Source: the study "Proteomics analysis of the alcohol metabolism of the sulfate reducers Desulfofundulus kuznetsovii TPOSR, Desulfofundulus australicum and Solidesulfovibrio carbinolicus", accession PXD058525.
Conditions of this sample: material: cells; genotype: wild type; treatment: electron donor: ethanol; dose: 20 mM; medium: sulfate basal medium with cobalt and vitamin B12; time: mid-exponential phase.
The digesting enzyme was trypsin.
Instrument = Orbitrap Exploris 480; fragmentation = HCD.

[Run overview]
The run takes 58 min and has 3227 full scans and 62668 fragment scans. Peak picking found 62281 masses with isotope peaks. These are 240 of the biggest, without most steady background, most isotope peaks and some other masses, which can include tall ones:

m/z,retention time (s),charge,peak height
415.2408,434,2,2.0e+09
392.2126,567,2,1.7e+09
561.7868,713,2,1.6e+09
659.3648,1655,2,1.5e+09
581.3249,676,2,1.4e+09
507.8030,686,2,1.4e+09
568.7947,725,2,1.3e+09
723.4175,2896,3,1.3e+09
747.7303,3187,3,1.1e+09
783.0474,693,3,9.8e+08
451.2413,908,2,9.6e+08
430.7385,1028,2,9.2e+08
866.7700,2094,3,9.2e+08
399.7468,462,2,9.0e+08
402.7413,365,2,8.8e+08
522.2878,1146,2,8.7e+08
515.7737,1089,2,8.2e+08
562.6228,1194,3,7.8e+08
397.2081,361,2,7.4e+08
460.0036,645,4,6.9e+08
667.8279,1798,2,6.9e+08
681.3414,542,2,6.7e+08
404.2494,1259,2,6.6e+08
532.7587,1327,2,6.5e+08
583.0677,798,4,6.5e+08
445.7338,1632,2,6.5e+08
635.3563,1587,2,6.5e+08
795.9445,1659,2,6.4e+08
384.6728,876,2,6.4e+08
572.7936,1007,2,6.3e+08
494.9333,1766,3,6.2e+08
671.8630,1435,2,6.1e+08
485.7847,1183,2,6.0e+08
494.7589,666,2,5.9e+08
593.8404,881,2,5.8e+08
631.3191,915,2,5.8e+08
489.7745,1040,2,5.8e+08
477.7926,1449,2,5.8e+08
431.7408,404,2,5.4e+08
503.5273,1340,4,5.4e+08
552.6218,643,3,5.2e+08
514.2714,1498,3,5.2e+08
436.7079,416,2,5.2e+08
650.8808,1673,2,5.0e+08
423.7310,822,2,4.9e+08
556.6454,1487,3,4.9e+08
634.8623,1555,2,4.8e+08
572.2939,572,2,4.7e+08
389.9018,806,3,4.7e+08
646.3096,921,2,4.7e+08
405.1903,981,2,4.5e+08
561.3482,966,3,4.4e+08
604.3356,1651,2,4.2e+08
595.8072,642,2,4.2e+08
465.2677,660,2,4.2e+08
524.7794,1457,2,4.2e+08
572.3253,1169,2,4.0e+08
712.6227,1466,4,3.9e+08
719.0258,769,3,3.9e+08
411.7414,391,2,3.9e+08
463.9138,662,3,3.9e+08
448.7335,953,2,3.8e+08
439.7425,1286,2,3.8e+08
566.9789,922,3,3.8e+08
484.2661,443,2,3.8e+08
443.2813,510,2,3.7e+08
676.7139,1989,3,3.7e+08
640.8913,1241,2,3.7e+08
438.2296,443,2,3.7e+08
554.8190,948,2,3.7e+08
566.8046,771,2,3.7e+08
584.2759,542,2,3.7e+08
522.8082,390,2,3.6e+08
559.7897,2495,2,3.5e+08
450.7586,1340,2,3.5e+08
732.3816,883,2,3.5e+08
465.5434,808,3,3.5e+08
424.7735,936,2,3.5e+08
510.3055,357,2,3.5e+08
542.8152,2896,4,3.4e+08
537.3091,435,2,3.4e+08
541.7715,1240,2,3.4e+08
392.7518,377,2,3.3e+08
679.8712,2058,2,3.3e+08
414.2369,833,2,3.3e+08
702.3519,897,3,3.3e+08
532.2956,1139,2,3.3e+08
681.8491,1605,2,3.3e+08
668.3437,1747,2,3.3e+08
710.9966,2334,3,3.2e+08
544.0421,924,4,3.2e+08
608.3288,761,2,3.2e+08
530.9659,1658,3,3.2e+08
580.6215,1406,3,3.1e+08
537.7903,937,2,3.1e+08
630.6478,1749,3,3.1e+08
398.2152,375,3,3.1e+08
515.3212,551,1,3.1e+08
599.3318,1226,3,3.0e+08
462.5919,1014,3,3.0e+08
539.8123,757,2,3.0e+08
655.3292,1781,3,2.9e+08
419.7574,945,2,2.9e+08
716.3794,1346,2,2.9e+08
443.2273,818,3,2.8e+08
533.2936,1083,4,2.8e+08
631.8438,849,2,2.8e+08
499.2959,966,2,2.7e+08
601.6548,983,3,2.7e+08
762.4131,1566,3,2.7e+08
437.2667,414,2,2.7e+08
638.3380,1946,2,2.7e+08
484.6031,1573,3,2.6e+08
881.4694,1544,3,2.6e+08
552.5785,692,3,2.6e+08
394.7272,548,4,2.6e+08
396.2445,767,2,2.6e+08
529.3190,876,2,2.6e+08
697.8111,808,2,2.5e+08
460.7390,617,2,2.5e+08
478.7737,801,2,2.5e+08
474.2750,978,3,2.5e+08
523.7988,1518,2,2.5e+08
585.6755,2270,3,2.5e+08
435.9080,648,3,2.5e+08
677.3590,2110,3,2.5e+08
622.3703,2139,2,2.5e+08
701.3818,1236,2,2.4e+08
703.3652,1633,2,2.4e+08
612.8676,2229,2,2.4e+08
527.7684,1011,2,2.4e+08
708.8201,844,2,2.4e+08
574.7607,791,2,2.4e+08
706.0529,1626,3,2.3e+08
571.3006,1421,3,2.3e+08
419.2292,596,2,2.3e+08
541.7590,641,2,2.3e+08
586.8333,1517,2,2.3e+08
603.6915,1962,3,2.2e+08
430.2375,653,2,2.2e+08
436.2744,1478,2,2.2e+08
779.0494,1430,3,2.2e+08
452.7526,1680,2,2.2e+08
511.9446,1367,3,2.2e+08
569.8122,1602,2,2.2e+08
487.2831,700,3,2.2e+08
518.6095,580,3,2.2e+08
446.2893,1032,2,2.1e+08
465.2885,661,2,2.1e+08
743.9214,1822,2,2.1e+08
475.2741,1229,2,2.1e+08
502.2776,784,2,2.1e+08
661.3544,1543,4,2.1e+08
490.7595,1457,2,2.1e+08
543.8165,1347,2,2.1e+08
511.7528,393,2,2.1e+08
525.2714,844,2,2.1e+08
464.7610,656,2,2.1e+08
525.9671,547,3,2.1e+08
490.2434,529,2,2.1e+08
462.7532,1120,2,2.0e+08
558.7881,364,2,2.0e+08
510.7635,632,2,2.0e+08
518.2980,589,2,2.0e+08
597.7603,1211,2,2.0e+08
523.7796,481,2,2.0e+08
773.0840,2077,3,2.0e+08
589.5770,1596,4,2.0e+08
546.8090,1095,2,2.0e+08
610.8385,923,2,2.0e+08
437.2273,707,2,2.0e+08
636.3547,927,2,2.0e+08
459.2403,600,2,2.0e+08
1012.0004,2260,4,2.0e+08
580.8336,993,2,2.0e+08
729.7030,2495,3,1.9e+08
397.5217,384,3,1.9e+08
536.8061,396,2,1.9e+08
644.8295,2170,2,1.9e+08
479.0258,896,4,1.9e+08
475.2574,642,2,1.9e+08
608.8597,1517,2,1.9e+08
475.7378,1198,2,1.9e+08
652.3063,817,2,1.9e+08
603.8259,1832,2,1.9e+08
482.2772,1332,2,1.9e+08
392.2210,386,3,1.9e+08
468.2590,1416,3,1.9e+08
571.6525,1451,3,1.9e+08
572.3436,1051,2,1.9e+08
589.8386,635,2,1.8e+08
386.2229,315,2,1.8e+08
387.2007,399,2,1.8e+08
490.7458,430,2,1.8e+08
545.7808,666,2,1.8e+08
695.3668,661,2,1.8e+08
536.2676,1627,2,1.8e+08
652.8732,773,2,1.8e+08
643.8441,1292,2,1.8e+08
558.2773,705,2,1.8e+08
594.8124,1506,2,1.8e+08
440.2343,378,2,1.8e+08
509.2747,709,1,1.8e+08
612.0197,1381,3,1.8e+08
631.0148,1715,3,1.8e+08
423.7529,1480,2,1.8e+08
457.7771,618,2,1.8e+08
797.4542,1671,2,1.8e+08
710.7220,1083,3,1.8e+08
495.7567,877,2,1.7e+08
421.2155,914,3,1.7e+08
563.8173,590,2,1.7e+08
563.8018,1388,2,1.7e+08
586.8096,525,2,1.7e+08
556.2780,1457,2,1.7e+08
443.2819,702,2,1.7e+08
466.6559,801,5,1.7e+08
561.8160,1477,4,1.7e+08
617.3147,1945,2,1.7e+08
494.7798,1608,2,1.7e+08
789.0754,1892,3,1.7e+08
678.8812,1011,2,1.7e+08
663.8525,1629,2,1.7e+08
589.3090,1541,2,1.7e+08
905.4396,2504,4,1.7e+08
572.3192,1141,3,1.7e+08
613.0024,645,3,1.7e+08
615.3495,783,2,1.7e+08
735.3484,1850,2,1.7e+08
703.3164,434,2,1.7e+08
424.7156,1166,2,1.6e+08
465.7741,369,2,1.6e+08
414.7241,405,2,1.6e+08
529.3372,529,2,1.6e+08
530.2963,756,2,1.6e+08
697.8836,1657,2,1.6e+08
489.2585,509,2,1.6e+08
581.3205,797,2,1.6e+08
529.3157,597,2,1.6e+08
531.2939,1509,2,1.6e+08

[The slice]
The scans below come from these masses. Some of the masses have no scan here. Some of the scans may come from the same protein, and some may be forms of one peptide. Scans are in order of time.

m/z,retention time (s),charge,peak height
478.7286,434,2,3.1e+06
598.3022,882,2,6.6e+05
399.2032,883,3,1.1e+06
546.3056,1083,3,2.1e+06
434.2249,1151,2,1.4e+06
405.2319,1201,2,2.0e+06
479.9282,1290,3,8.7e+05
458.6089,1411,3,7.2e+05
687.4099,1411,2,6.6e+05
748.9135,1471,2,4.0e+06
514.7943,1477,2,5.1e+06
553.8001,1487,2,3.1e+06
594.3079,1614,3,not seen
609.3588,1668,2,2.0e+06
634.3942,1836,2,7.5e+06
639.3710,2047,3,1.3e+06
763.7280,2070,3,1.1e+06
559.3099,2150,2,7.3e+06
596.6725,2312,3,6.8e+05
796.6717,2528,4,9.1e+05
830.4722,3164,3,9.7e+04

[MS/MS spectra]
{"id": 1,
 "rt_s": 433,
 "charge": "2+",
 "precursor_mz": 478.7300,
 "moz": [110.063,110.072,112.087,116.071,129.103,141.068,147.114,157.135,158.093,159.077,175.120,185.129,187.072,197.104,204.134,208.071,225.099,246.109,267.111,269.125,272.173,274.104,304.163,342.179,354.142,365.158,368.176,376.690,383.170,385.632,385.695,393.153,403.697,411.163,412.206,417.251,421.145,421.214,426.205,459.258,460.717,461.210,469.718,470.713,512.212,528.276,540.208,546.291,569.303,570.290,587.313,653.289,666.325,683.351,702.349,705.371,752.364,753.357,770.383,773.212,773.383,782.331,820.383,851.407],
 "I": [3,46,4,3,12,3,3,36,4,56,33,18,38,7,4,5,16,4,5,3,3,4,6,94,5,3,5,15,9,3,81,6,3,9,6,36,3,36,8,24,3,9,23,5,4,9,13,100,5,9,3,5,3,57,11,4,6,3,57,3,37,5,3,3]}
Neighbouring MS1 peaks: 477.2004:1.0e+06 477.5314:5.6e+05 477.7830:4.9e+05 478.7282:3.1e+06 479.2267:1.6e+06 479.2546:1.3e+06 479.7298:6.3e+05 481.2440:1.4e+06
Likeliest peptide: DASHELER
Certainty: 99%
Protein: Sensory/regulatory protein RpfC (C3Y92_11755, A0A4P6HRE3, Solidesulfovibrio carbinolicus)
Interpreted peaks: imm H = 110.072 | imm R-NH3 = 112.087 | y1-NH3+ = 158.093 | a2+ = 159.077 | y1+ = 175.120 | b2+ = 187.072 | internal SH-CO = 197.104 | internal SH = 225.099 | a3+ = 246.109 | internal HE = 267.111 | b3+ = 274.104 | y2+ = 304.163 | y5++ = 342.179 | internal SHE = 354.142 | y6-H2O++ = 376.690 | a4+ = 383.170 | y6++ = 385.695 | b4-H2O+ = 393.153 | b4+ = 411.163 | y7-H2O++ = 412.206 | y3+ = 417.251 | y7++ = 421.214 | p-H2O++ = 469.718 | a5+ = 512.212 | y4-H2O+ = 528.276 | b5+ = 540.208 | y4+ = 546.291 | b6+ = 653.289 | y5-NH3+ = 666.325 | y5+ = 683.351 | y6-NH3+ = 753.357 | y6+ = 770.383 | b7+ = 782.331

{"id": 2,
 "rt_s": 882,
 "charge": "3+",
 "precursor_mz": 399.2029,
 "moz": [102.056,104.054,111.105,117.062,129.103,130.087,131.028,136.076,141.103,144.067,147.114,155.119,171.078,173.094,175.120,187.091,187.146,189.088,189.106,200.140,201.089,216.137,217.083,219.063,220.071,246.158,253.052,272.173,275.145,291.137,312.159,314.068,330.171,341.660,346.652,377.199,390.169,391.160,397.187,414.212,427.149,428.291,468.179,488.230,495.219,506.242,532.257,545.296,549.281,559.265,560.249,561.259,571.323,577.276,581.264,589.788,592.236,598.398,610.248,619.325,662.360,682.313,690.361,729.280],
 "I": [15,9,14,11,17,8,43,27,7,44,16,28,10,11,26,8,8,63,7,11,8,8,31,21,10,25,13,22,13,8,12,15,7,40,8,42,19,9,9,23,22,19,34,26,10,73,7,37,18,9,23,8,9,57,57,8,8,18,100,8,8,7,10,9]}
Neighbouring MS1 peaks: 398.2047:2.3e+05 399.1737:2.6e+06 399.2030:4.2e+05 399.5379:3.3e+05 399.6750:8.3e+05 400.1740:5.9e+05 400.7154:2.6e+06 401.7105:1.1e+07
Likeliest peptide: QREYLEMAR
Certainty: 99%
Protein: Sensory/regulatory protein RpfC (C3Y92_11755, A0A4P6HRE3, Solidesulfovibrio carbinolicus)
Interpreted peaks: imm E = 102.056 | imm M = 104.054 | imm Y = 136.076 | y1+ = 175.120 | y2+ = 246.158 | y3+ = 377.199 | b3-NH3+ = 397.187 | b3+ = 414.212 | y4-H2O+ = 488.230 | y4+ = 506.242 | a4+ = 549.281 | b4-H2O+ = 559.265 | b4-NH3+ = 560.249 | b4+ = 577.276 | y5+ = 619.325 | b5+ = 690.361

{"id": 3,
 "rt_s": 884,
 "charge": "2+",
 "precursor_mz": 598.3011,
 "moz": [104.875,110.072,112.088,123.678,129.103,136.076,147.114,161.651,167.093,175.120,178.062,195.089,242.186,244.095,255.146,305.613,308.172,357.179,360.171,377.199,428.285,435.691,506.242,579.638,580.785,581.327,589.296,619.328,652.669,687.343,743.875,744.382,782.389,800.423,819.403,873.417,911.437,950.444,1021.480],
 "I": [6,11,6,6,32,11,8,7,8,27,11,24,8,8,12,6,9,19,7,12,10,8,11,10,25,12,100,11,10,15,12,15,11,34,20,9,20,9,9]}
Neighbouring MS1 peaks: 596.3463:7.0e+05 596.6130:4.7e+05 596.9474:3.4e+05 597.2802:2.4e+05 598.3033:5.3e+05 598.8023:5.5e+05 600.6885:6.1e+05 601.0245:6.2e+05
The same neutral mass as scan 2, in a different charge state and at about the same time. Shared peaks include scan 2's y1+, y3+, y4+ and y5+.
Likeliest peptide: QREYLEMAR
Certainty: 99%
Protein: Sensory/regulatory protein RpfC (C3Y92_11755, A0A4P6HRE3, Solidesulfovibrio carbinolicus)
Interpreted peaks: imm R-NH3 = 112.088 | imm Y = 136.076 | y1+ = 175.120 | y3-NH3+ = 360.171 | y3+ = 377.199 | y4+ = 506.242 | p-H2O++ = 589.296 | y5+ = 619.328 | y6+ = 782.389 | b6+ = 819.403 | y7+ = 911.437 | b7+ = 950.444 | b8+ = 1021.480

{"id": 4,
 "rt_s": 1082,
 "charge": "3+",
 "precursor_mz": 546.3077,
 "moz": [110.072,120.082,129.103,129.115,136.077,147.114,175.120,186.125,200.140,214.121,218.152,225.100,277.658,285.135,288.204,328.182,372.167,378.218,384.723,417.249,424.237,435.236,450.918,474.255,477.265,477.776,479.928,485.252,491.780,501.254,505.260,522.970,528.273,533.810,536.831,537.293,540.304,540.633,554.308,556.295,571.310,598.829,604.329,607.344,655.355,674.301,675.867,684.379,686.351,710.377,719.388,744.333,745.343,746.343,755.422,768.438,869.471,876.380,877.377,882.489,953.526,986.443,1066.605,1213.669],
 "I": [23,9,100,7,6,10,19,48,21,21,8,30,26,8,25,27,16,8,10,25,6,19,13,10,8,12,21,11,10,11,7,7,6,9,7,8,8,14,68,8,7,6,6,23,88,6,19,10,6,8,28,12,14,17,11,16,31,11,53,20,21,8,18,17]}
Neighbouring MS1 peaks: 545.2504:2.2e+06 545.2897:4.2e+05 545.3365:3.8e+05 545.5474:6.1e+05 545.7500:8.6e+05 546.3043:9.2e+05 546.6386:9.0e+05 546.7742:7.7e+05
Likeliest peptide: AKSHFLANITHEIR
Certainty: 99%
Protein: Sensory/regulatory protein RpfC (C3Y92_11755, A0A4P6HRE3, Solidesulfovibrio carbinolicus)
Interpreted peaks: imm H = 110.072 | imm F = 120.082 | imm R = 129.115 | y1+ = 175.120 | b2+ = 200.140 | internal SH = 225.100 | y4++ = 277.658 | internal HF = 285.135 | y2+ = 288.204 | y5++ = 328.182 | internal SHF = 372.167 | b7++ = 378.218 | y6++ = 384.723 | y3+ = 417.249 | b4+ = 424.237 | b8++ = 435.236 | y11+++ = 450.918 | y8++ = 477.265 | y12+++ = 479.928 | internal SHFL = 485.252 | b9++ = 491.780 | y9++ = 533.810 | p-H2O+++ = 540.304 | p-NH3+++ = 540.633 | y4+ = 554.308 | b5+ = 571.310 | y10-NH3++ = 598.829 | y10++ = 607.344 | y5+ = 655.355 | y11++ = 675.867 | b6+ = 684.379 | y12-H2O++ = 710.377 | y12++ = 719.388 | b7+ = 755.422 | y6+ = 768.438 | b8+ = 869.471 | y7+ = 882.489 | y8+ = 953.526 | y9+ = 1066.605 | y10+ = 1213.669

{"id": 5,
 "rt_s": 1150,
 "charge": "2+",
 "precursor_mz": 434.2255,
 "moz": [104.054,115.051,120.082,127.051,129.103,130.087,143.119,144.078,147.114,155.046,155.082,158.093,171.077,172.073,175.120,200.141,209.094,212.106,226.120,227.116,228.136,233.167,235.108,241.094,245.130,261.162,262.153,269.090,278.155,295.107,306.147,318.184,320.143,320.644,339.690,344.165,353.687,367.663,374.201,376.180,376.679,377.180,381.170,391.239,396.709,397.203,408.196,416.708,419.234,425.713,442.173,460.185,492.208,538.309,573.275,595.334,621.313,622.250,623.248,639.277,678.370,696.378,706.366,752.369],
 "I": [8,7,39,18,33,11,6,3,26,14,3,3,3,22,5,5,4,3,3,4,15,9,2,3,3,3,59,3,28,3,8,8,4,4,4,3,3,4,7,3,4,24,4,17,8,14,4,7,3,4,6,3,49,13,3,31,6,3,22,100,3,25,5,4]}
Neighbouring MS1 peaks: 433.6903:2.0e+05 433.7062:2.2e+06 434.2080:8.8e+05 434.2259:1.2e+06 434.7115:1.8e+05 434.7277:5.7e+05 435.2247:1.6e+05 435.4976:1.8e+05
Likeliest peptide: GNTGFLMK
Certainty: 99%
Protein: Sensory/regulatory protein RpfC (C3Y92_11755, A0A4P6HRE3, Solidesulfovibrio carbinolicus)
Interpreted peaks: imm M = 104.054 | imm F = 120.082 | y1-H2O+ = 129.103 | y1-NH3+ = 130.087 | a2+ = 144.078 | y1+ = 147.114 | b2-NH3+ = 155.046 | b2+ = 172.073 | y2+ = 278.155 | internal TGF = 306.147 | internal GFL = 318.184 | y6-H2O++ = 339.690 | y3+ = 391.239 | y7-H2O++ = 396.709 | y7-NH3++ = 397.203 | internal TGFL = 419.234 | p-NH3++ = 425.713 | b5-NH3+ = 460.185 | y4+ = 538.309 | b6-NH3+ = 573.275 | y5+ = 595.334 | y6-H2O+ = 678.370 | y6+ = 696.378
Probably mixed in: GGLFDDSR/2 at m/z 433.71, with b2+ = 115.051 | y1+ = 175.120 | b3+ = 228.136 | y2+ = 262.153 | y3+ = 377.180 | y4+ = 492.208 | y5+ = 639.277

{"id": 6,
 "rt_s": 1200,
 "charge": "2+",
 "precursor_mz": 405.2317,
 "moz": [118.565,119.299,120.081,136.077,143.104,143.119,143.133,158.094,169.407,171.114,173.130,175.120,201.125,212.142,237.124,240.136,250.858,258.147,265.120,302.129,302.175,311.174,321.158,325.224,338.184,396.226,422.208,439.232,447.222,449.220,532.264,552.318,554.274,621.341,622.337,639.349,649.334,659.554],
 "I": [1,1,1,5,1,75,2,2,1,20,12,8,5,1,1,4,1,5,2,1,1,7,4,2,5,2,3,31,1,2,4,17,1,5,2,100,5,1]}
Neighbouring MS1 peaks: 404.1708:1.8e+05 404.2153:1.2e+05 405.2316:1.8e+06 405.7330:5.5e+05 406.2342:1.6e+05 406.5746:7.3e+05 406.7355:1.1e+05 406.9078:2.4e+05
Likeliest peptide: GLSLTYR
Certainty: 99%
Protein: Sensory/regulatory protein RpfC (C3Y92_11755, A0A4P6HRE3, Solidesulfovibrio carbinolicus)
Interpreted peaks: imm Y = 136.077 | a2+ = 143.119 | y1-NH3+ = 158.094 | b2+ = 171.114 | internal LS-CO = 173.130 | y1+ = 175.120 | internal LS = 201.125 | internal TY-CO = 237.124 | b3-H2O+ = 240.136 | b3+ = 258.147 | internal TY = 265.120 | internal SLT = 302.175 | y5-H2O++ = 311.174 | y2-NH3+ = 321.158 | y2+ = 338.184 | p-H2O++ = 396.226 | y3-NH3+ = 422.208 | y3+ = 439.232 | y4+ = 552.318 | y5-H2O+ = 621.341 | y5+ = 639.349

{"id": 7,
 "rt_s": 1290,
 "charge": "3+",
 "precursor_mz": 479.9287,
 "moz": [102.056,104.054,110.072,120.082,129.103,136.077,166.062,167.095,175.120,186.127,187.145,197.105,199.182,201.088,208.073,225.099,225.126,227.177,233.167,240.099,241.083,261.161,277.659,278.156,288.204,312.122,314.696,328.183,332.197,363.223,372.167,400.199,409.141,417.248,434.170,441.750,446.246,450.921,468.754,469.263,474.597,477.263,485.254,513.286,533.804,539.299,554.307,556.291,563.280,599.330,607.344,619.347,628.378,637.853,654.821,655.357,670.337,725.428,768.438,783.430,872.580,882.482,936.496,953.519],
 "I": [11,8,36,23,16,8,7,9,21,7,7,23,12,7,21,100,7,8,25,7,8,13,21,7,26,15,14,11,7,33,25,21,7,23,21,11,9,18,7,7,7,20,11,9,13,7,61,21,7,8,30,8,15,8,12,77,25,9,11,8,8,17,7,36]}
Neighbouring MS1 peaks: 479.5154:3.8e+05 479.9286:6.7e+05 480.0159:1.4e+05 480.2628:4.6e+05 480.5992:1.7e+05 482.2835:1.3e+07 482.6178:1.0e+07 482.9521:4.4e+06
Against scan 4, this peptide measures about 199.14 Da lighter. Recurring here: scan 4's y5+, y5++, y6+, y7+, y8+, y8++, y9++ and y10++. Shifted by that mass: scan 4's b4+ to 225.099 (b2+ here), b5+ to 372.167 (b3+ here), b6+ to 485.254 (b4+ here), b7+ to 556.291 (b5+ here), b8+ to 670.337 (b6+ here).
Likeliest peptide: SHFLANITHEIR
Certainty: 99%
Protein: Sensory/regulatory protein RpfC (C3Y92_11755, A0A4P6HRE3, Solidesulfovibrio carbinolicus)
Interpreted peaks: imm E = 102.056 | imm H = 110.072 | imm F = 120.082 | y1+ = 175.120 | a2+ = 197.105 | b2+ = 225.099 | internal FL-CO = 233.167 | internal FL = 261.161 | y4++ = 277.659 | y2+ = 288.204 | y5++ = 328.183 | internal FLA = 332.197 | b3+ = 372.167 | y3+ = 417.248 | y7++ = 441.750 | internal FLAN = 446.246 | y8-NH3++ = 468.754 | y8++ = 477.263 | b4+ = 485.254 | y9++ = 533.804 | y4+ = 554.307 | b5+ = 556.291 | y10++ = 607.344 | y5+ = 655.357 | b6+ = 670.337 | y6+ = 768.438 | b7+ = 783.430 | y7+ = 882.482 | y8-NH3+ = 936.496 | y8+ = 953.519

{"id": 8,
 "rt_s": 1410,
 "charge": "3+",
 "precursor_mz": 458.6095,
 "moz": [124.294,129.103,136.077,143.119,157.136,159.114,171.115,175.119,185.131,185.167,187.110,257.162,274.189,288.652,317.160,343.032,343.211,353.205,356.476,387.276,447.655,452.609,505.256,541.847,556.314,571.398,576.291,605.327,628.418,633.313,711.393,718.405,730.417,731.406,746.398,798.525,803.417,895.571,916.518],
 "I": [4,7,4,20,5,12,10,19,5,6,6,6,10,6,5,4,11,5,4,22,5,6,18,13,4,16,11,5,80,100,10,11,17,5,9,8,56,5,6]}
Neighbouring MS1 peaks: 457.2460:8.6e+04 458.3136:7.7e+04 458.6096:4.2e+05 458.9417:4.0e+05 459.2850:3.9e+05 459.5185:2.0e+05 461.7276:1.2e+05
Likeliest peptide: RYQGAGLGLAIVR
Certainty: 99%
Protein: Sensory/regulatory protein RpfC (C3Y92_11755, A0A4P6HRE3, Solidesulfovibrio carbinolicus)
Interpreted peaks: imm Y = 136.077 | internal GL-CO = 143.119 | internal LA-CO = 157.136 | internal GL = 171.115 | y1+ = 175.119 | internal LA = 185.131 | y2-NH3+ = 257.162 | y2+ = 274.189 | b5++ = 288.652 | b6++ = 317.160 | y3+ = 387.276 | p-H2O+++ = 452.609 | b4+ = 505.256 | y5+ = 571.398 | b5+ = 576.291 | y6+ = 628.418 | b6+ = 633.313 | a7+ = 718.405 | b7+ = 746.398 | y8+ = 798.525 | b8+ = 803.417

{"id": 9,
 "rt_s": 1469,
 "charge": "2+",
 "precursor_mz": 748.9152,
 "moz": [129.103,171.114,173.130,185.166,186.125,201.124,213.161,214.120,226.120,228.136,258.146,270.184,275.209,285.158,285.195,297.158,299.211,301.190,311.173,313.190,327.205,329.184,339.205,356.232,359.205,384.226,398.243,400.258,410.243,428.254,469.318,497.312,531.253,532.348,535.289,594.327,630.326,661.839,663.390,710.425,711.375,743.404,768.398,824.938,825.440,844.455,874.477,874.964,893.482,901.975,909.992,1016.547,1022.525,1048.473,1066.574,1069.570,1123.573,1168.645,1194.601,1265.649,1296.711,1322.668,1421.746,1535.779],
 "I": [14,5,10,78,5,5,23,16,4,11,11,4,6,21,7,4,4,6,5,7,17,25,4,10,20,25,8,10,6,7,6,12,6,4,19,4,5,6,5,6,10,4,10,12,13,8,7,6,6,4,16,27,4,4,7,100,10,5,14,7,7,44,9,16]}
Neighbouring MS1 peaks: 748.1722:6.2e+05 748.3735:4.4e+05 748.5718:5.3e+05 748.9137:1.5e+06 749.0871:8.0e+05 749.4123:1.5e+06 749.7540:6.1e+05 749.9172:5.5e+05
Likeliest peptide: SIGAVPQTLVGDPSR
Certainty: 99%
Protein: Sensory/regulatory protein RpfC (C3Y92_11755, A0A4P6HRE3, Solidesulfovibrio carbinolicus)
Interpreted peaks: a2+ = 173.130 | b2+ = 201.124 | internal GAV = 228.136 | b3+ = 258.146 | a4+ = 301.190 | b4-H2O+ = 311.173 | b4+ = 329.184 | y3+ = 359.205 | a5+ = 400.258 | b5-H2O+ = 410.243 | b5+ = 428.254 | y5+ = 531.253 | y10++ = 535.289 | y6+ = 630.326 | y7+ = 743.404 | y8+ = 844.455 | y10+ = 1069.570 | y11+ = 1168.645 | y13+ = 1296.711
Probably mixed in: IVGGVAVINVGAATETEMKEKK/3 at m/z 748.75, with b2+ = 213.161 | b3+ = 270.184 | y2+ = 275.209 | b4+ = 327.205 | b6+ = 497.312 | y4+ = 532.348 | y5+ = 663.390 | y7+ = 893.482 | y8+ = 1022.525 | y9+ = 1123.573 | y11+ = 1265.649 | y12+ = 1322.668 | y13+ = 1421.746 | y14+ = 1535.779

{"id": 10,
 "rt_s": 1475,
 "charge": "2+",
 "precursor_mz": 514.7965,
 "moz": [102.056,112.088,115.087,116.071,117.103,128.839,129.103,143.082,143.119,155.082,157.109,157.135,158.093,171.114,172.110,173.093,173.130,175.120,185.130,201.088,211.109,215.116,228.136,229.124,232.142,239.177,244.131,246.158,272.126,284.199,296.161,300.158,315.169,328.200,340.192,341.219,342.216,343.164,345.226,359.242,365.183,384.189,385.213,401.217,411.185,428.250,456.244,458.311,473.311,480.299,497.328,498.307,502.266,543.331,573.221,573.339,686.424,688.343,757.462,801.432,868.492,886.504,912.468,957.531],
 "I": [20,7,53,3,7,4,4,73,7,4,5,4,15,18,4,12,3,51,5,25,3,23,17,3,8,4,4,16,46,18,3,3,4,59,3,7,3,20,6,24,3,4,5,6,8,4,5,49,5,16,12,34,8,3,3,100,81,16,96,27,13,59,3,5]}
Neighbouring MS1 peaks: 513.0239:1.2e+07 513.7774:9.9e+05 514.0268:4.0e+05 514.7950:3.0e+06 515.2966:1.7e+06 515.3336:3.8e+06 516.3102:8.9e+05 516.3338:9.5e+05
Likeliest peptide: AAEALDVLAR
Certainty: 99%
Protein: Sensory/regulatory protein RpfC (C3Y92_11755, A0A4P6HRE3, Solidesulfovibrio carbinolicus)
Interpreted peaks: imm E = 102.056 | imm R-NH3 = 112.088 | a2+ = 115.087 | b2+ = 143.082 | y1-H2O+ = 157.109 | internal AL-CO = 157.135 | y1-NH3+ = 158.093 | internal AE-CO = 173.093 | y1+ = 175.120 | internal AL = 185.130 | internal AE = 201.088 | a3+ = 244.131 | y2+ = 246.158 | b3+ = 272.126 | internal VLA = 284.199 | internal ALD = 300.158 | a4+ = 315.169 | y3-NH3+ = 342.216 | b4+ = 343.164 | y3+ = 359.242 | internal AEAL = 385.213 | a5+ = 428.250 | b5+ = 456.244 | y4+ = 458.311 | y5+ = 573.339 | y6+ = 686.424 | y7+ = 757.462 | y8-H2O+ = 868.492 | y8+ = 886.504

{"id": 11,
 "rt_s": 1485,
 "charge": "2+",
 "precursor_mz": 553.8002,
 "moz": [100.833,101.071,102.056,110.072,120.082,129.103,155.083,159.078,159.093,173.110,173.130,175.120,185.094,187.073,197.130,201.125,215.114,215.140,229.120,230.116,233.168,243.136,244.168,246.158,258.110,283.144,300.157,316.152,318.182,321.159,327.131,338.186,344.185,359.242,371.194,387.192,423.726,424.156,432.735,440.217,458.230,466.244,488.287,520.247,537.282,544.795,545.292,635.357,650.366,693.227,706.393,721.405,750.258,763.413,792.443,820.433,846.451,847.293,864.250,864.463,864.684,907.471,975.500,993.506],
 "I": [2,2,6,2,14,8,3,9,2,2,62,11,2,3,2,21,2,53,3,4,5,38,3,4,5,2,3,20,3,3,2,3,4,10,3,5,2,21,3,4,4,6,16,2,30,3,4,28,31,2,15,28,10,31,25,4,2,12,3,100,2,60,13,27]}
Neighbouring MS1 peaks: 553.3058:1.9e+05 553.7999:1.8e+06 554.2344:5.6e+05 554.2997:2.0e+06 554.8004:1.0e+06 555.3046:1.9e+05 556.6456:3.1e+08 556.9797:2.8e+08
Likeliest peptide: IETGAFELAR
Certainty: 99%
Protein: Sensory/regulatory protein RpfC (C3Y92_11755, A0A4P6HRE3, Solidesulfovibrio carbinolicus)
Interpreted peaks: imm E = 102.056 | imm F = 120.082 | internal TG = 159.078 | y1+ = 175.120 | a2+ = 215.140 | internal TGA = 230.116 | b2+ = 243.136 | y2+ = 246.158 | y5++ = 318.182 | b3+ = 344.185 | y3+ = 359.242 | y8-H2O++ = 423.726 | y8++ = 432.735 | y4+ = 488.287 | p-H2O++ = 544.795 | y5+ = 635.357 | y6+ = 706.393 | y7+ = 763.413 | y8-H2O+ = 846.451 | y8+ = 864.463 | y9-H2O+ = 975.500 | y9+ = 993.506

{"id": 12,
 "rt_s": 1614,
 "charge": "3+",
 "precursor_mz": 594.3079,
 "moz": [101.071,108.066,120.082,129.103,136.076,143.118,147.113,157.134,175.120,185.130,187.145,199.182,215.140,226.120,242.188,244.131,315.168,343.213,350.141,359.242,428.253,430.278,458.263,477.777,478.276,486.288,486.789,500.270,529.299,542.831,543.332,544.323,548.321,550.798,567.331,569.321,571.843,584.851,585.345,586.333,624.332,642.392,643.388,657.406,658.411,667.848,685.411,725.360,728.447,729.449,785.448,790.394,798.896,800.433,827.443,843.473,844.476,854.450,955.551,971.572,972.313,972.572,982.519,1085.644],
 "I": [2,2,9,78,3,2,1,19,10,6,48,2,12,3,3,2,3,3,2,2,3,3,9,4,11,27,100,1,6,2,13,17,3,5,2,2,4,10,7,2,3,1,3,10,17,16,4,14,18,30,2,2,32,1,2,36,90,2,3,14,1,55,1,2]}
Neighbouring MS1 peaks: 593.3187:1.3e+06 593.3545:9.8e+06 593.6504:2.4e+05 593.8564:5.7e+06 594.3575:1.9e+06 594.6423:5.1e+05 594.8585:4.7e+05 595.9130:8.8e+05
Likeliest peptide: AIFDSFTQADVSPARR
Certainty: 99%
Protein: Sensory/regulatory protein RpfC (C3Y92_11755, A0A4P6HRE3, Solidesulfovibrio carbinolicus)
Interpreted peaks: imm Q = 101.071 | imm F = 120.082 | a2+ = 157.134 | y1+ = 175.120 | b2+ = 185.130 | y6++ = 343.213 | y9++ = 500.270 | y10++ = 550.798 | y5-NH3+ = 569.321 | y11++ = 624.332 | y12++ = 667.848 | y6+ = 685.411 | y13++ = 725.360 | y14++ = 798.896 | y7+ = 800.433 | y8-NH3+ = 854.450 | y9-NH3+ = 982.519
Probably mixed in: TLKDAINAALR/2 at m/z 593.36, with b2+ = 215.140 | y3+ = 359.242 | y4+ = 430.278 | b4+ = 458.263 | b5+ = 529.299 | y5+ = 544.323 | y6+ = 657.406 | y7+ = 728.447 | y8+ = 843.473 | y9+ = 971.572

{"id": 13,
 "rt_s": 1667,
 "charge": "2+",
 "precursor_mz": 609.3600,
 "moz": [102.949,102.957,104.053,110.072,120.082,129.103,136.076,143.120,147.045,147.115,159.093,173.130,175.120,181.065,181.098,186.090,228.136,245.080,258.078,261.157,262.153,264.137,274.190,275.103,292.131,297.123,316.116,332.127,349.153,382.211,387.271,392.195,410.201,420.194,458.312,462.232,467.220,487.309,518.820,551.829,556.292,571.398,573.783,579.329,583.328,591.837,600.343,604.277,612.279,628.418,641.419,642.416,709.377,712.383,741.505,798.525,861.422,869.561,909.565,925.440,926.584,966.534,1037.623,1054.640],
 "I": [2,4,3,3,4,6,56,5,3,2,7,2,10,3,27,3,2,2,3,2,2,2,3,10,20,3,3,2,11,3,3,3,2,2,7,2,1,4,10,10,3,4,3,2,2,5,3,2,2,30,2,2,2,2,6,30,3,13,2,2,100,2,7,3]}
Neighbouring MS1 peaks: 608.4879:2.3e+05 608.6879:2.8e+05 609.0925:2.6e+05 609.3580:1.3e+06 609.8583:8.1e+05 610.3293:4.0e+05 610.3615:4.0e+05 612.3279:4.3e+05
Compared with scan 8, this peptide measures about 156.10 Da lighter. Recurring here: scan 8's y1+, y2+, y3+, y5+, y6+ and y8+. Moved by the same mass: that scan's b4+ to 349.153 (b3+ here), b5+ to 420.194 (b4+ here).
Likeliest peptide: YQGAGLGLAIVR
Certainty: 99%
Protein: Sensory/regulatory protein RpfC (C3Y92_11755, A0A4P6HRE3, Solidesulfovibrio carbinolicus)
Interpreted peaks: imm Y = 136.076 | y1+ = 175.120 | internal QG = 186.090 | internal GLG = 228.136 | a2+ = 264.137 | y2+ = 274.190 | b2-NH3+ = 275.103 | b2+ = 292.131 | b3-NH3+ = 332.127 | b3+ = 349.153 | y3+ = 387.271 | a4+ = 392.195 | b4+ = 420.194 | y4+ = 458.312 | y5+ = 571.398 | y6+ = 628.418 | y7+ = 741.505 | y8+ = 798.525 | y9+ = 869.561 | y10-NH3+ = 909.565 | y10+ = 926.584 | y11-NH3+ = 1037.623 | y11+ = 1054.640

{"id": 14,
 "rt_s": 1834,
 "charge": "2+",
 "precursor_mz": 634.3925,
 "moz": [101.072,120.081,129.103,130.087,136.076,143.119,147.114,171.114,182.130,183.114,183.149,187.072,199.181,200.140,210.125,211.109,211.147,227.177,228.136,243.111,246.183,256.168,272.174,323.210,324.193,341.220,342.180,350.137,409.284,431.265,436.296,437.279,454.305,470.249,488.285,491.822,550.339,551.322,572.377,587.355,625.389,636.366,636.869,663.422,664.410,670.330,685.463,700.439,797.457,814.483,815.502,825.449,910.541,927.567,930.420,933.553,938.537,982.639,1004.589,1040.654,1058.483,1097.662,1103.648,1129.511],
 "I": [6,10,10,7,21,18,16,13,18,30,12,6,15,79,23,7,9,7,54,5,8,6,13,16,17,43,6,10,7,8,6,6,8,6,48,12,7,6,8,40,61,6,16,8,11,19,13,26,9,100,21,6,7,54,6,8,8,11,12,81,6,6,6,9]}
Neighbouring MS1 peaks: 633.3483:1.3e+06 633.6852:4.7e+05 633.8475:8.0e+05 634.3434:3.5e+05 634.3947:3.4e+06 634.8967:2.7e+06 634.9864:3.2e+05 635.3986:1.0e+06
Likeliest peptide: QVLINLVGNAVK
Certainty: 99%
Protein: Sensory/regulatory protein RpfC (C3Y92_11755, A0A4P6HRE3, Solidesulfovibrio carbinolicus)
Interpreted peaks: a1+ = 101.072 | y1-H2O+ = 129.103 | y1-NH3+ = 130.087 | internal AV-CO = 143.119 | y1+ = 147.114 | internal AV = 171.114 | internal LI-CO = 199.181 | a2+ = 200.140 | b2-H2O+ = 210.125 | b2-NH3+ = 211.109 | internal LI = 227.177 | b2+ = 228.136 | internal GNA = 243.111 | y2+ = 246.183 | b3-H2O+ = 323.210 | b3-NH3+ = 324.193 | b3+ = 341.220 | internal VGNA = 342.180 | y4+ = 431.265 | b4-H2O+ = 436.296 | b4-NH3+ = 437.279 | b4+ = 454.305 | y5+ = 488.285 | b5-H2O+ = 550.339 | b5-NH3+ = 551.322 | y6+ = 587.355 | p-H2O++ = 625.389 | b6-H2O+ = 663.422 | b6-NH3+ = 664.410 | y7+ = 700.439 | y8-NH3+ = 797.457 | y8+ = 814.483 | y9-NH3+ = 910.541 | y9+ = 927.567 | b9-H2O+ = 933.553 | b10-H2O+ = 1004.589 | y10+ = 1040.654

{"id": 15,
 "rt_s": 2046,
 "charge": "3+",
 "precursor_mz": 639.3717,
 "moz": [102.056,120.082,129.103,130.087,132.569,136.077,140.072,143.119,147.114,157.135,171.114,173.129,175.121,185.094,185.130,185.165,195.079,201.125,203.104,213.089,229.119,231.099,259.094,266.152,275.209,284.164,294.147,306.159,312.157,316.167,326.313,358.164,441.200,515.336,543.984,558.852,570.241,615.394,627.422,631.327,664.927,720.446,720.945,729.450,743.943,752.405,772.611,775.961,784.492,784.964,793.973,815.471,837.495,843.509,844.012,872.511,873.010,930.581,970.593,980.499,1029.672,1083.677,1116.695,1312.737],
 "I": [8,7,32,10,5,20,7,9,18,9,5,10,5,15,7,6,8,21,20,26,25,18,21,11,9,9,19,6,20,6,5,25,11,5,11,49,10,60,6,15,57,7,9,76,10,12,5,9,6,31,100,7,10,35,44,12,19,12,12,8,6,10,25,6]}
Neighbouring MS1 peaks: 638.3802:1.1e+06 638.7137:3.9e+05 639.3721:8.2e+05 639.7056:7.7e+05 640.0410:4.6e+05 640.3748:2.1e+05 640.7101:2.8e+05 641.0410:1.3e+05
Likeliest peptide: ETVEEVISVFRPLAAKK
Certainty: 99%
Protein: Sensory/regulatory protein RpfC (C3Y92_11755, A0A4P6HRE3, Solidesulfovibrio carbinolicus)
Interpreted peaks: a1+ = 102.056 | imm F = 120.082 | y1-H2O+ = 129.103 | y1-NH3+ = 130.087 | y1+ = 147.114 | internal LA-CO = 157.135 | internal TV-CO = 173.129 | internal LA = 185.130 | internal TV = 201.125 | a2+ = 203.104 | b2-H2O+ = 213.089 | internal VE = 229.119 | b2+ = 231.099 | internal EE = 259.094 | y2+ = 275.209 | b3-H2O+ = 312.157 | internal VEE = 358.164 | b4-H2O+ = 441.200 | y9++ = 515.336 | y10++ = 558.852 | b5-H2O+ = 570.241 | y11++ = 615.394 | y6+ = 627.422 | y12++ = 664.927 | y13-H2O++ = 720.446 | y13-H2O++ 13C = 720.945 | y13++ = 729.450 | y14-H2O++ = 784.964 | y14++ = 793.973 | y15++ = 843.509 | y15++ 13C = 844.012 | y9+ = 1029.672 | y10+ = 1116.695

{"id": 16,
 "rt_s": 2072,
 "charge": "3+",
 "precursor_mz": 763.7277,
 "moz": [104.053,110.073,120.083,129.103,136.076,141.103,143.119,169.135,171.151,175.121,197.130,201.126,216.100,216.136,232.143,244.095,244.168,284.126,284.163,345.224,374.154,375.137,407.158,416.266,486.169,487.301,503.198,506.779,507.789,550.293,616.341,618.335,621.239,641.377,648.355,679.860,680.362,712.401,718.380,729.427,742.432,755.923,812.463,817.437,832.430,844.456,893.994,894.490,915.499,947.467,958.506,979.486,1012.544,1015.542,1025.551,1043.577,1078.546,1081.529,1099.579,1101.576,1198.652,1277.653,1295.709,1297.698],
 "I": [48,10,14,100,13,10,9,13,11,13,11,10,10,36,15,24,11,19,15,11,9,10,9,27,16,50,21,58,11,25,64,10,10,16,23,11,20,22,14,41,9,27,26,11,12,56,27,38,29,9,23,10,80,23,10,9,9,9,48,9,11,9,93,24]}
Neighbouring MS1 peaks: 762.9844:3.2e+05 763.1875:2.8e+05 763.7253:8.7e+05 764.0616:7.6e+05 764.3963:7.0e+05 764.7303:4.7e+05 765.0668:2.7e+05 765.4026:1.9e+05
Likeliest peptide: AGMNEYLSKPVSPADLEAALGR
Certainty: 99%
Protein: Sensory/regulatory protein RpfC (C3Y92_11755, A0A4P6HRE3, Solidesulfovibrio carbinolicus)
Interpreted peaks: imm M = 104.053 | imm Y = 136.076 | internal PV-CO = 169.135 | y1+ = 175.121 | internal PV = 197.130 | internal LS = 201.126 | internal NE-CO = 216.100 | internal SK = 216.136 | y2+ = 232.143 | internal NE = 244.095 | internal PAD = 284.126 | internal PVS = 284.163 | y3+ = 345.224 | b4+ = 374.154 | internal MNE = 375.137 | internal NEY = 407.158 | y4+ = 416.266 | b5-NH3+ = 486.169 | y5+ = 487.301 | b5+ = 503.198 | y10++ = 506.779 | y11++ = 550.293 | y6+ = 616.341 | y13++ = 648.355 | y14++ = 712.401 | y7+ = 729.427 | y15++ = 755.923 | y16++ = 812.463 | y8+ = 844.456 | y17++ = 893.994 | y17++ 13C = 894.490 | y9+ = 915.499 | y18++ = 958.506 | y10+ = 1012.544 | y19++ = 1015.542 | y11+ = 1099.579 | y12+ = 1198.652 | b12+ = 1277.653 | y13+ = 1295.709

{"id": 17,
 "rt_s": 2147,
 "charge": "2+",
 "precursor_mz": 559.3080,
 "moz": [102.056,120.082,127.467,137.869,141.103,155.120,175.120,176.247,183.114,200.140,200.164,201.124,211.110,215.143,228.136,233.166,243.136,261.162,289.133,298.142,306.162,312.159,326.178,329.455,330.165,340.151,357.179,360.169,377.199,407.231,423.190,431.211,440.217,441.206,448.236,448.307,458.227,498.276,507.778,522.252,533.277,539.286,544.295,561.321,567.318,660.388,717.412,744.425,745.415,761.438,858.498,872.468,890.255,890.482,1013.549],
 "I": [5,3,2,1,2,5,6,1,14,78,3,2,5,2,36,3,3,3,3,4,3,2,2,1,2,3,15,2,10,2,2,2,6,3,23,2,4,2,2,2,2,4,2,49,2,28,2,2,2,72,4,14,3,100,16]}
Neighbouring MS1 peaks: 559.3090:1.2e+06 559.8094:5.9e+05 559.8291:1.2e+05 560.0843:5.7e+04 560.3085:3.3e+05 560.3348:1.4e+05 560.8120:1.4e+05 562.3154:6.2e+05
Likeliest peptide: NLETVLAAMR
Certainty: 99%
Protein: Sensory/regulatory protein RpfC (C3Y92_11755, A0A4P6HRE3, Solidesulfovibrio carbinolicus)
Interpreted peaks: imm E = 102.056 | y1+ = 175.120 | internal TV-H2O = 183.114 | a2+ = 200.140 | internal TV = 201.124 | b2-NH3+ = 211.110 | b2+ = 228.136 | internal LE = 243.136 | y2-NH3+ = 289.133 | y2+ = 306.162 | b3-NH3+ = 340.151 | b3+ = 357.179 | y3-NH3+ = 360.169 | y3+ = 377.199 | y4-NH3+ = 431.211 | b4-H2O+ = 440.217 | y4+ = 448.236 | b4+ = 458.227 | b5-H2O+ = 539.286 | y5-NH3+ = 544.295 | y5+ = 561.321 | y6+ = 660.388 | y7+ = 761.438 | y8-H2O+ = 872.468 | y8+ = 890.482

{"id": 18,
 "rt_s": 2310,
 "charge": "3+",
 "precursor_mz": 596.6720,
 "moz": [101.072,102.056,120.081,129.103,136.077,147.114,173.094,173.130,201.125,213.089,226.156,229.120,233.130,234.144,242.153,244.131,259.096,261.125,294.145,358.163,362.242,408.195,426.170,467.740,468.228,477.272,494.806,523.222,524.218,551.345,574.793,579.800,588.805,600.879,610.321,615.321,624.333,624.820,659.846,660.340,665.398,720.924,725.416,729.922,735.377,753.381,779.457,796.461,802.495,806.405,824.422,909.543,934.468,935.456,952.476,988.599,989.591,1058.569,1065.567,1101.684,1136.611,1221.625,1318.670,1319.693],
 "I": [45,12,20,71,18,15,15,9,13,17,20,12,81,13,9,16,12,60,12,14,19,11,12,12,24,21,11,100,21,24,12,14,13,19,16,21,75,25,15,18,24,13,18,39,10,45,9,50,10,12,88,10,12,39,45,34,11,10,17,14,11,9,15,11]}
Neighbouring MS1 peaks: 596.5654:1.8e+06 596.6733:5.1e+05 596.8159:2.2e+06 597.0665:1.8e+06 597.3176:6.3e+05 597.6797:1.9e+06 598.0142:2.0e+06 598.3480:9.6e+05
Against scan 15, this peptide measures about 128.10 Da lighter. The peaks in common include scan 15's y1+. Moved by the same mass, divided by the ion's charge: that scan's y10+ to 988.599 (y9+ here), y10++ to 494.806 (y9++ here), y11++ to 551.345 (y10++ here), y12++ to 600.879 (y11++ here), y13++ to 665.398 (y12++ here).
Likeliest peptide: ETVEEVISVFRPLAAK
Certainty: 99%
Protein: Sensory/regulatory protein RpfC (C3Y92_11755, A0A4P6HRE3, Solidesulfovibrio carbinolicus)
Interpreted peaks: a1+ = 102.056 | imm F = 120.081 | y1-H2O+ = 129.103 | y1+ = 147.114 | y2-NH3+ = 201.125 | b2-H2O+ = 213.089 | y9++ = 494.806 | y10++ = 551.345 | y11++ = 600.879 | y12++ = 665.398 | y13-H2O++ = 720.924 | y13++ = 729.922 | y14++ = 779.457 | y7+ = 802.495 | y9+ = 988.599 | y10+ = 1101.684

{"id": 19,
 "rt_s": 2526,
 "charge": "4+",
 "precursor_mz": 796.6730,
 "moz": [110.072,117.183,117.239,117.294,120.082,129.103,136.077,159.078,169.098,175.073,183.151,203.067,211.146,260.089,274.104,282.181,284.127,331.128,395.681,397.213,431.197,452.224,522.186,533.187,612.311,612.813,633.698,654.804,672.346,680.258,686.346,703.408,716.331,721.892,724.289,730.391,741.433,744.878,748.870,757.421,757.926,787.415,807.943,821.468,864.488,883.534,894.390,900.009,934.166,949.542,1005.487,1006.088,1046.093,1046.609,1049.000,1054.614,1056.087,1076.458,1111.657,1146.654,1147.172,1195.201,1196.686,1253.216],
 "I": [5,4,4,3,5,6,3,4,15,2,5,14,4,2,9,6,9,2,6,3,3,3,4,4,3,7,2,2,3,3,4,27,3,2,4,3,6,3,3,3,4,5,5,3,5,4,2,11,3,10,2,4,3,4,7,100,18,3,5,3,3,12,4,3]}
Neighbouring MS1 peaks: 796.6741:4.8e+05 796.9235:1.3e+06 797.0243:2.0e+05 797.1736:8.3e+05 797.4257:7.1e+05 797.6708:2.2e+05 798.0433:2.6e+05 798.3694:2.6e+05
Likeliest peptide: SDASGDFDPAIPIVALTAHALKGDRETFLR
Certainty: 99%
Protein: Sensory/regulatory protein RpfC (C3Y92_11755, A0A4P6HRE3, Solidesulfovibrio carbinolicus)
Interpreted peaks: imm H = 110.072 | imm F = 120.082 | internal AS = 159.078 | internal PA = 169.098 | a2+ = 175.073 | internal IP-CO = 183.151 | b2+ = 203.067 | internal IP = 211.146 | internal SGD = 260.089 | b3+ = 274.104 | internal PAI = 282.181 | internal DPA = 284.127 | internal DASG = 331.128 | internal DPAI = 397.213 | internal FDPA = 431.197 | b6+ = 533.187 | b7+ = 680.258 | y19+++ = 703.408 | y12++ = 721.892 | y13++ = 757.421 | y13++ 13C = 757.926 | y14++ = 807.943 | y6+ = 821.468 | y15++ = 864.488 | y16++ = 900.009 | y17++ = 949.542 | y18++ = 1006.088 | y19-NH3++ = 1046.093 | y19++ = 1054.614 | b11+ = 1076.458 | y21++ = 1146.654 | y22++ = 1195.201

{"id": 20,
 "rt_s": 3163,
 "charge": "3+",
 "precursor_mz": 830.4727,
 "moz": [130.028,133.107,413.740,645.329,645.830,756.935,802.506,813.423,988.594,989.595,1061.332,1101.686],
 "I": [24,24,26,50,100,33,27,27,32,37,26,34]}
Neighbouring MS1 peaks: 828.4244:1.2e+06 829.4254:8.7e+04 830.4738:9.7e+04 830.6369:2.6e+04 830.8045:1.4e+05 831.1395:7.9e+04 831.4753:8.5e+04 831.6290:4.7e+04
Compared with scan 18, the neutral mass is about 701.40 Da heavier. Recurring here: scan 18's y7+, y9+ and y10+.
Likeliest peptide: TPFSLRETVEEVISVFRPLAAK
Certainty: 60%
Protein: Sensory/regulatory protein RpfC (C3Y92_11755, A0A4P6HRE3, Solidesulfovibrio carbinolicus), if the peptide is right
Interpreted peaks: b11++ = 645.329 | y7+ = 802.506 | b7-H2O+ = 813.423 | y9+ = 988.594 | y9+ 13C = 989.595 | y10+ = 1101.686

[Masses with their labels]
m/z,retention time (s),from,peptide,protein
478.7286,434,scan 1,DASHELER,Sensory/regulatory protein RpfC (A0A4P6HRE3)
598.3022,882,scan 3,QREYLEMAR,Sensory/regulatory protein RpfC (A0A4P6HRE3)
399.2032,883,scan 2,QREYLEMAR,Sensory/regulatory protein RpfC (A0A4P6HRE3)
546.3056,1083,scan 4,AKSHFLANITHEIR,Sensory/regulatory protein RpfC (A0A4P6HRE3)
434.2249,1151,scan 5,GNTGFLMK,Sensory/regulatory protein RpfC (A0A4P6HRE3)
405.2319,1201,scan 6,GLSLTYR,Sensory/regulatory protein RpfC (A0A4P6HRE3)
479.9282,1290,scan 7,SHFLANITHEIR,Sensory/regulatory protein RpfC (A0A4P6HRE3)
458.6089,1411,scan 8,RYQGAGLGLAIVR,Sensory/regulatory protein RpfC (A0A4P6HRE3)
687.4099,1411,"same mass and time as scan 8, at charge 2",RYQGAGLGLAIVR,Sensory/regulatory protein RpfC (A0A4P6HRE3)
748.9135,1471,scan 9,SIGAVPQTLVGDPSR,Sensory/regulatory protein RpfC (A0A4P6HRE3)
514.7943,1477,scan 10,AAEALDVLAR,Sensory/regulatory protein RpfC (A0A4P6HRE3)
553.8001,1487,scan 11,IETGAFELAR,Sensory/regulatory protein RpfC (A0A4P6HRE3)
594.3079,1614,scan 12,AIFDSFTQADVSPARR,Sensory/regulatory protein RpfC (A0A4P6HRE3)
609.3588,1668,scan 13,YQGAGLGLAIVR,Sensory/regulatory protein RpfC (A0A4P6HRE3)
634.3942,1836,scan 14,QVLINLVGNAVK,Sensory/regulatory protein RpfC (A0A4P6HRE3)
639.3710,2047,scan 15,ETVEEVISVFRPLAAKK,Sensory/regulatory protein RpfC (A0A4P6HRE3)
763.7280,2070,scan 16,AGMNEYLSKPVSPADLEAALGR,Sensory/regulatory protein RpfC (A0A4P6HRE3)
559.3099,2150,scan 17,NLETVLAAMR,Sensory/regulatory protein RpfC (A0A4P6HRE3)
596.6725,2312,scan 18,ETVEEVISVFRPLAAK,Sensory/regulatory protein RpfC (A0A4P6HRE3)
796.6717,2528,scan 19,SDASGDFDPAIPIVALTAHALKGDRETFLR,Sensory/regulatory protein RpfC (A0A4P6HRE3)
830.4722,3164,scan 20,TPFSLRETVEEVISVFRPLAAK (uncertain),"Sensory/regulatory protein RpfC (A0A4P6HRE3), if the peptide is right"

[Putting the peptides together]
- Scans 1, 2, 3, 4, 5, 6, 7, 8, 9, 10, 11, 12, 13, 14, 15, 16, 17, 18 and 19: 18 peptides of Sensory/regulatory protein RpfC (C3Y92_11755, A0A4P6HRE3, Solidesulfovibrio carbinolicus). These scans cover residues 118-131, 153-161, 180-189, 196-234, 237-248, 291-318, 437-488, 522-529, 578-585 and 595-614 of its 620 residues. Scan 20 may belong here too.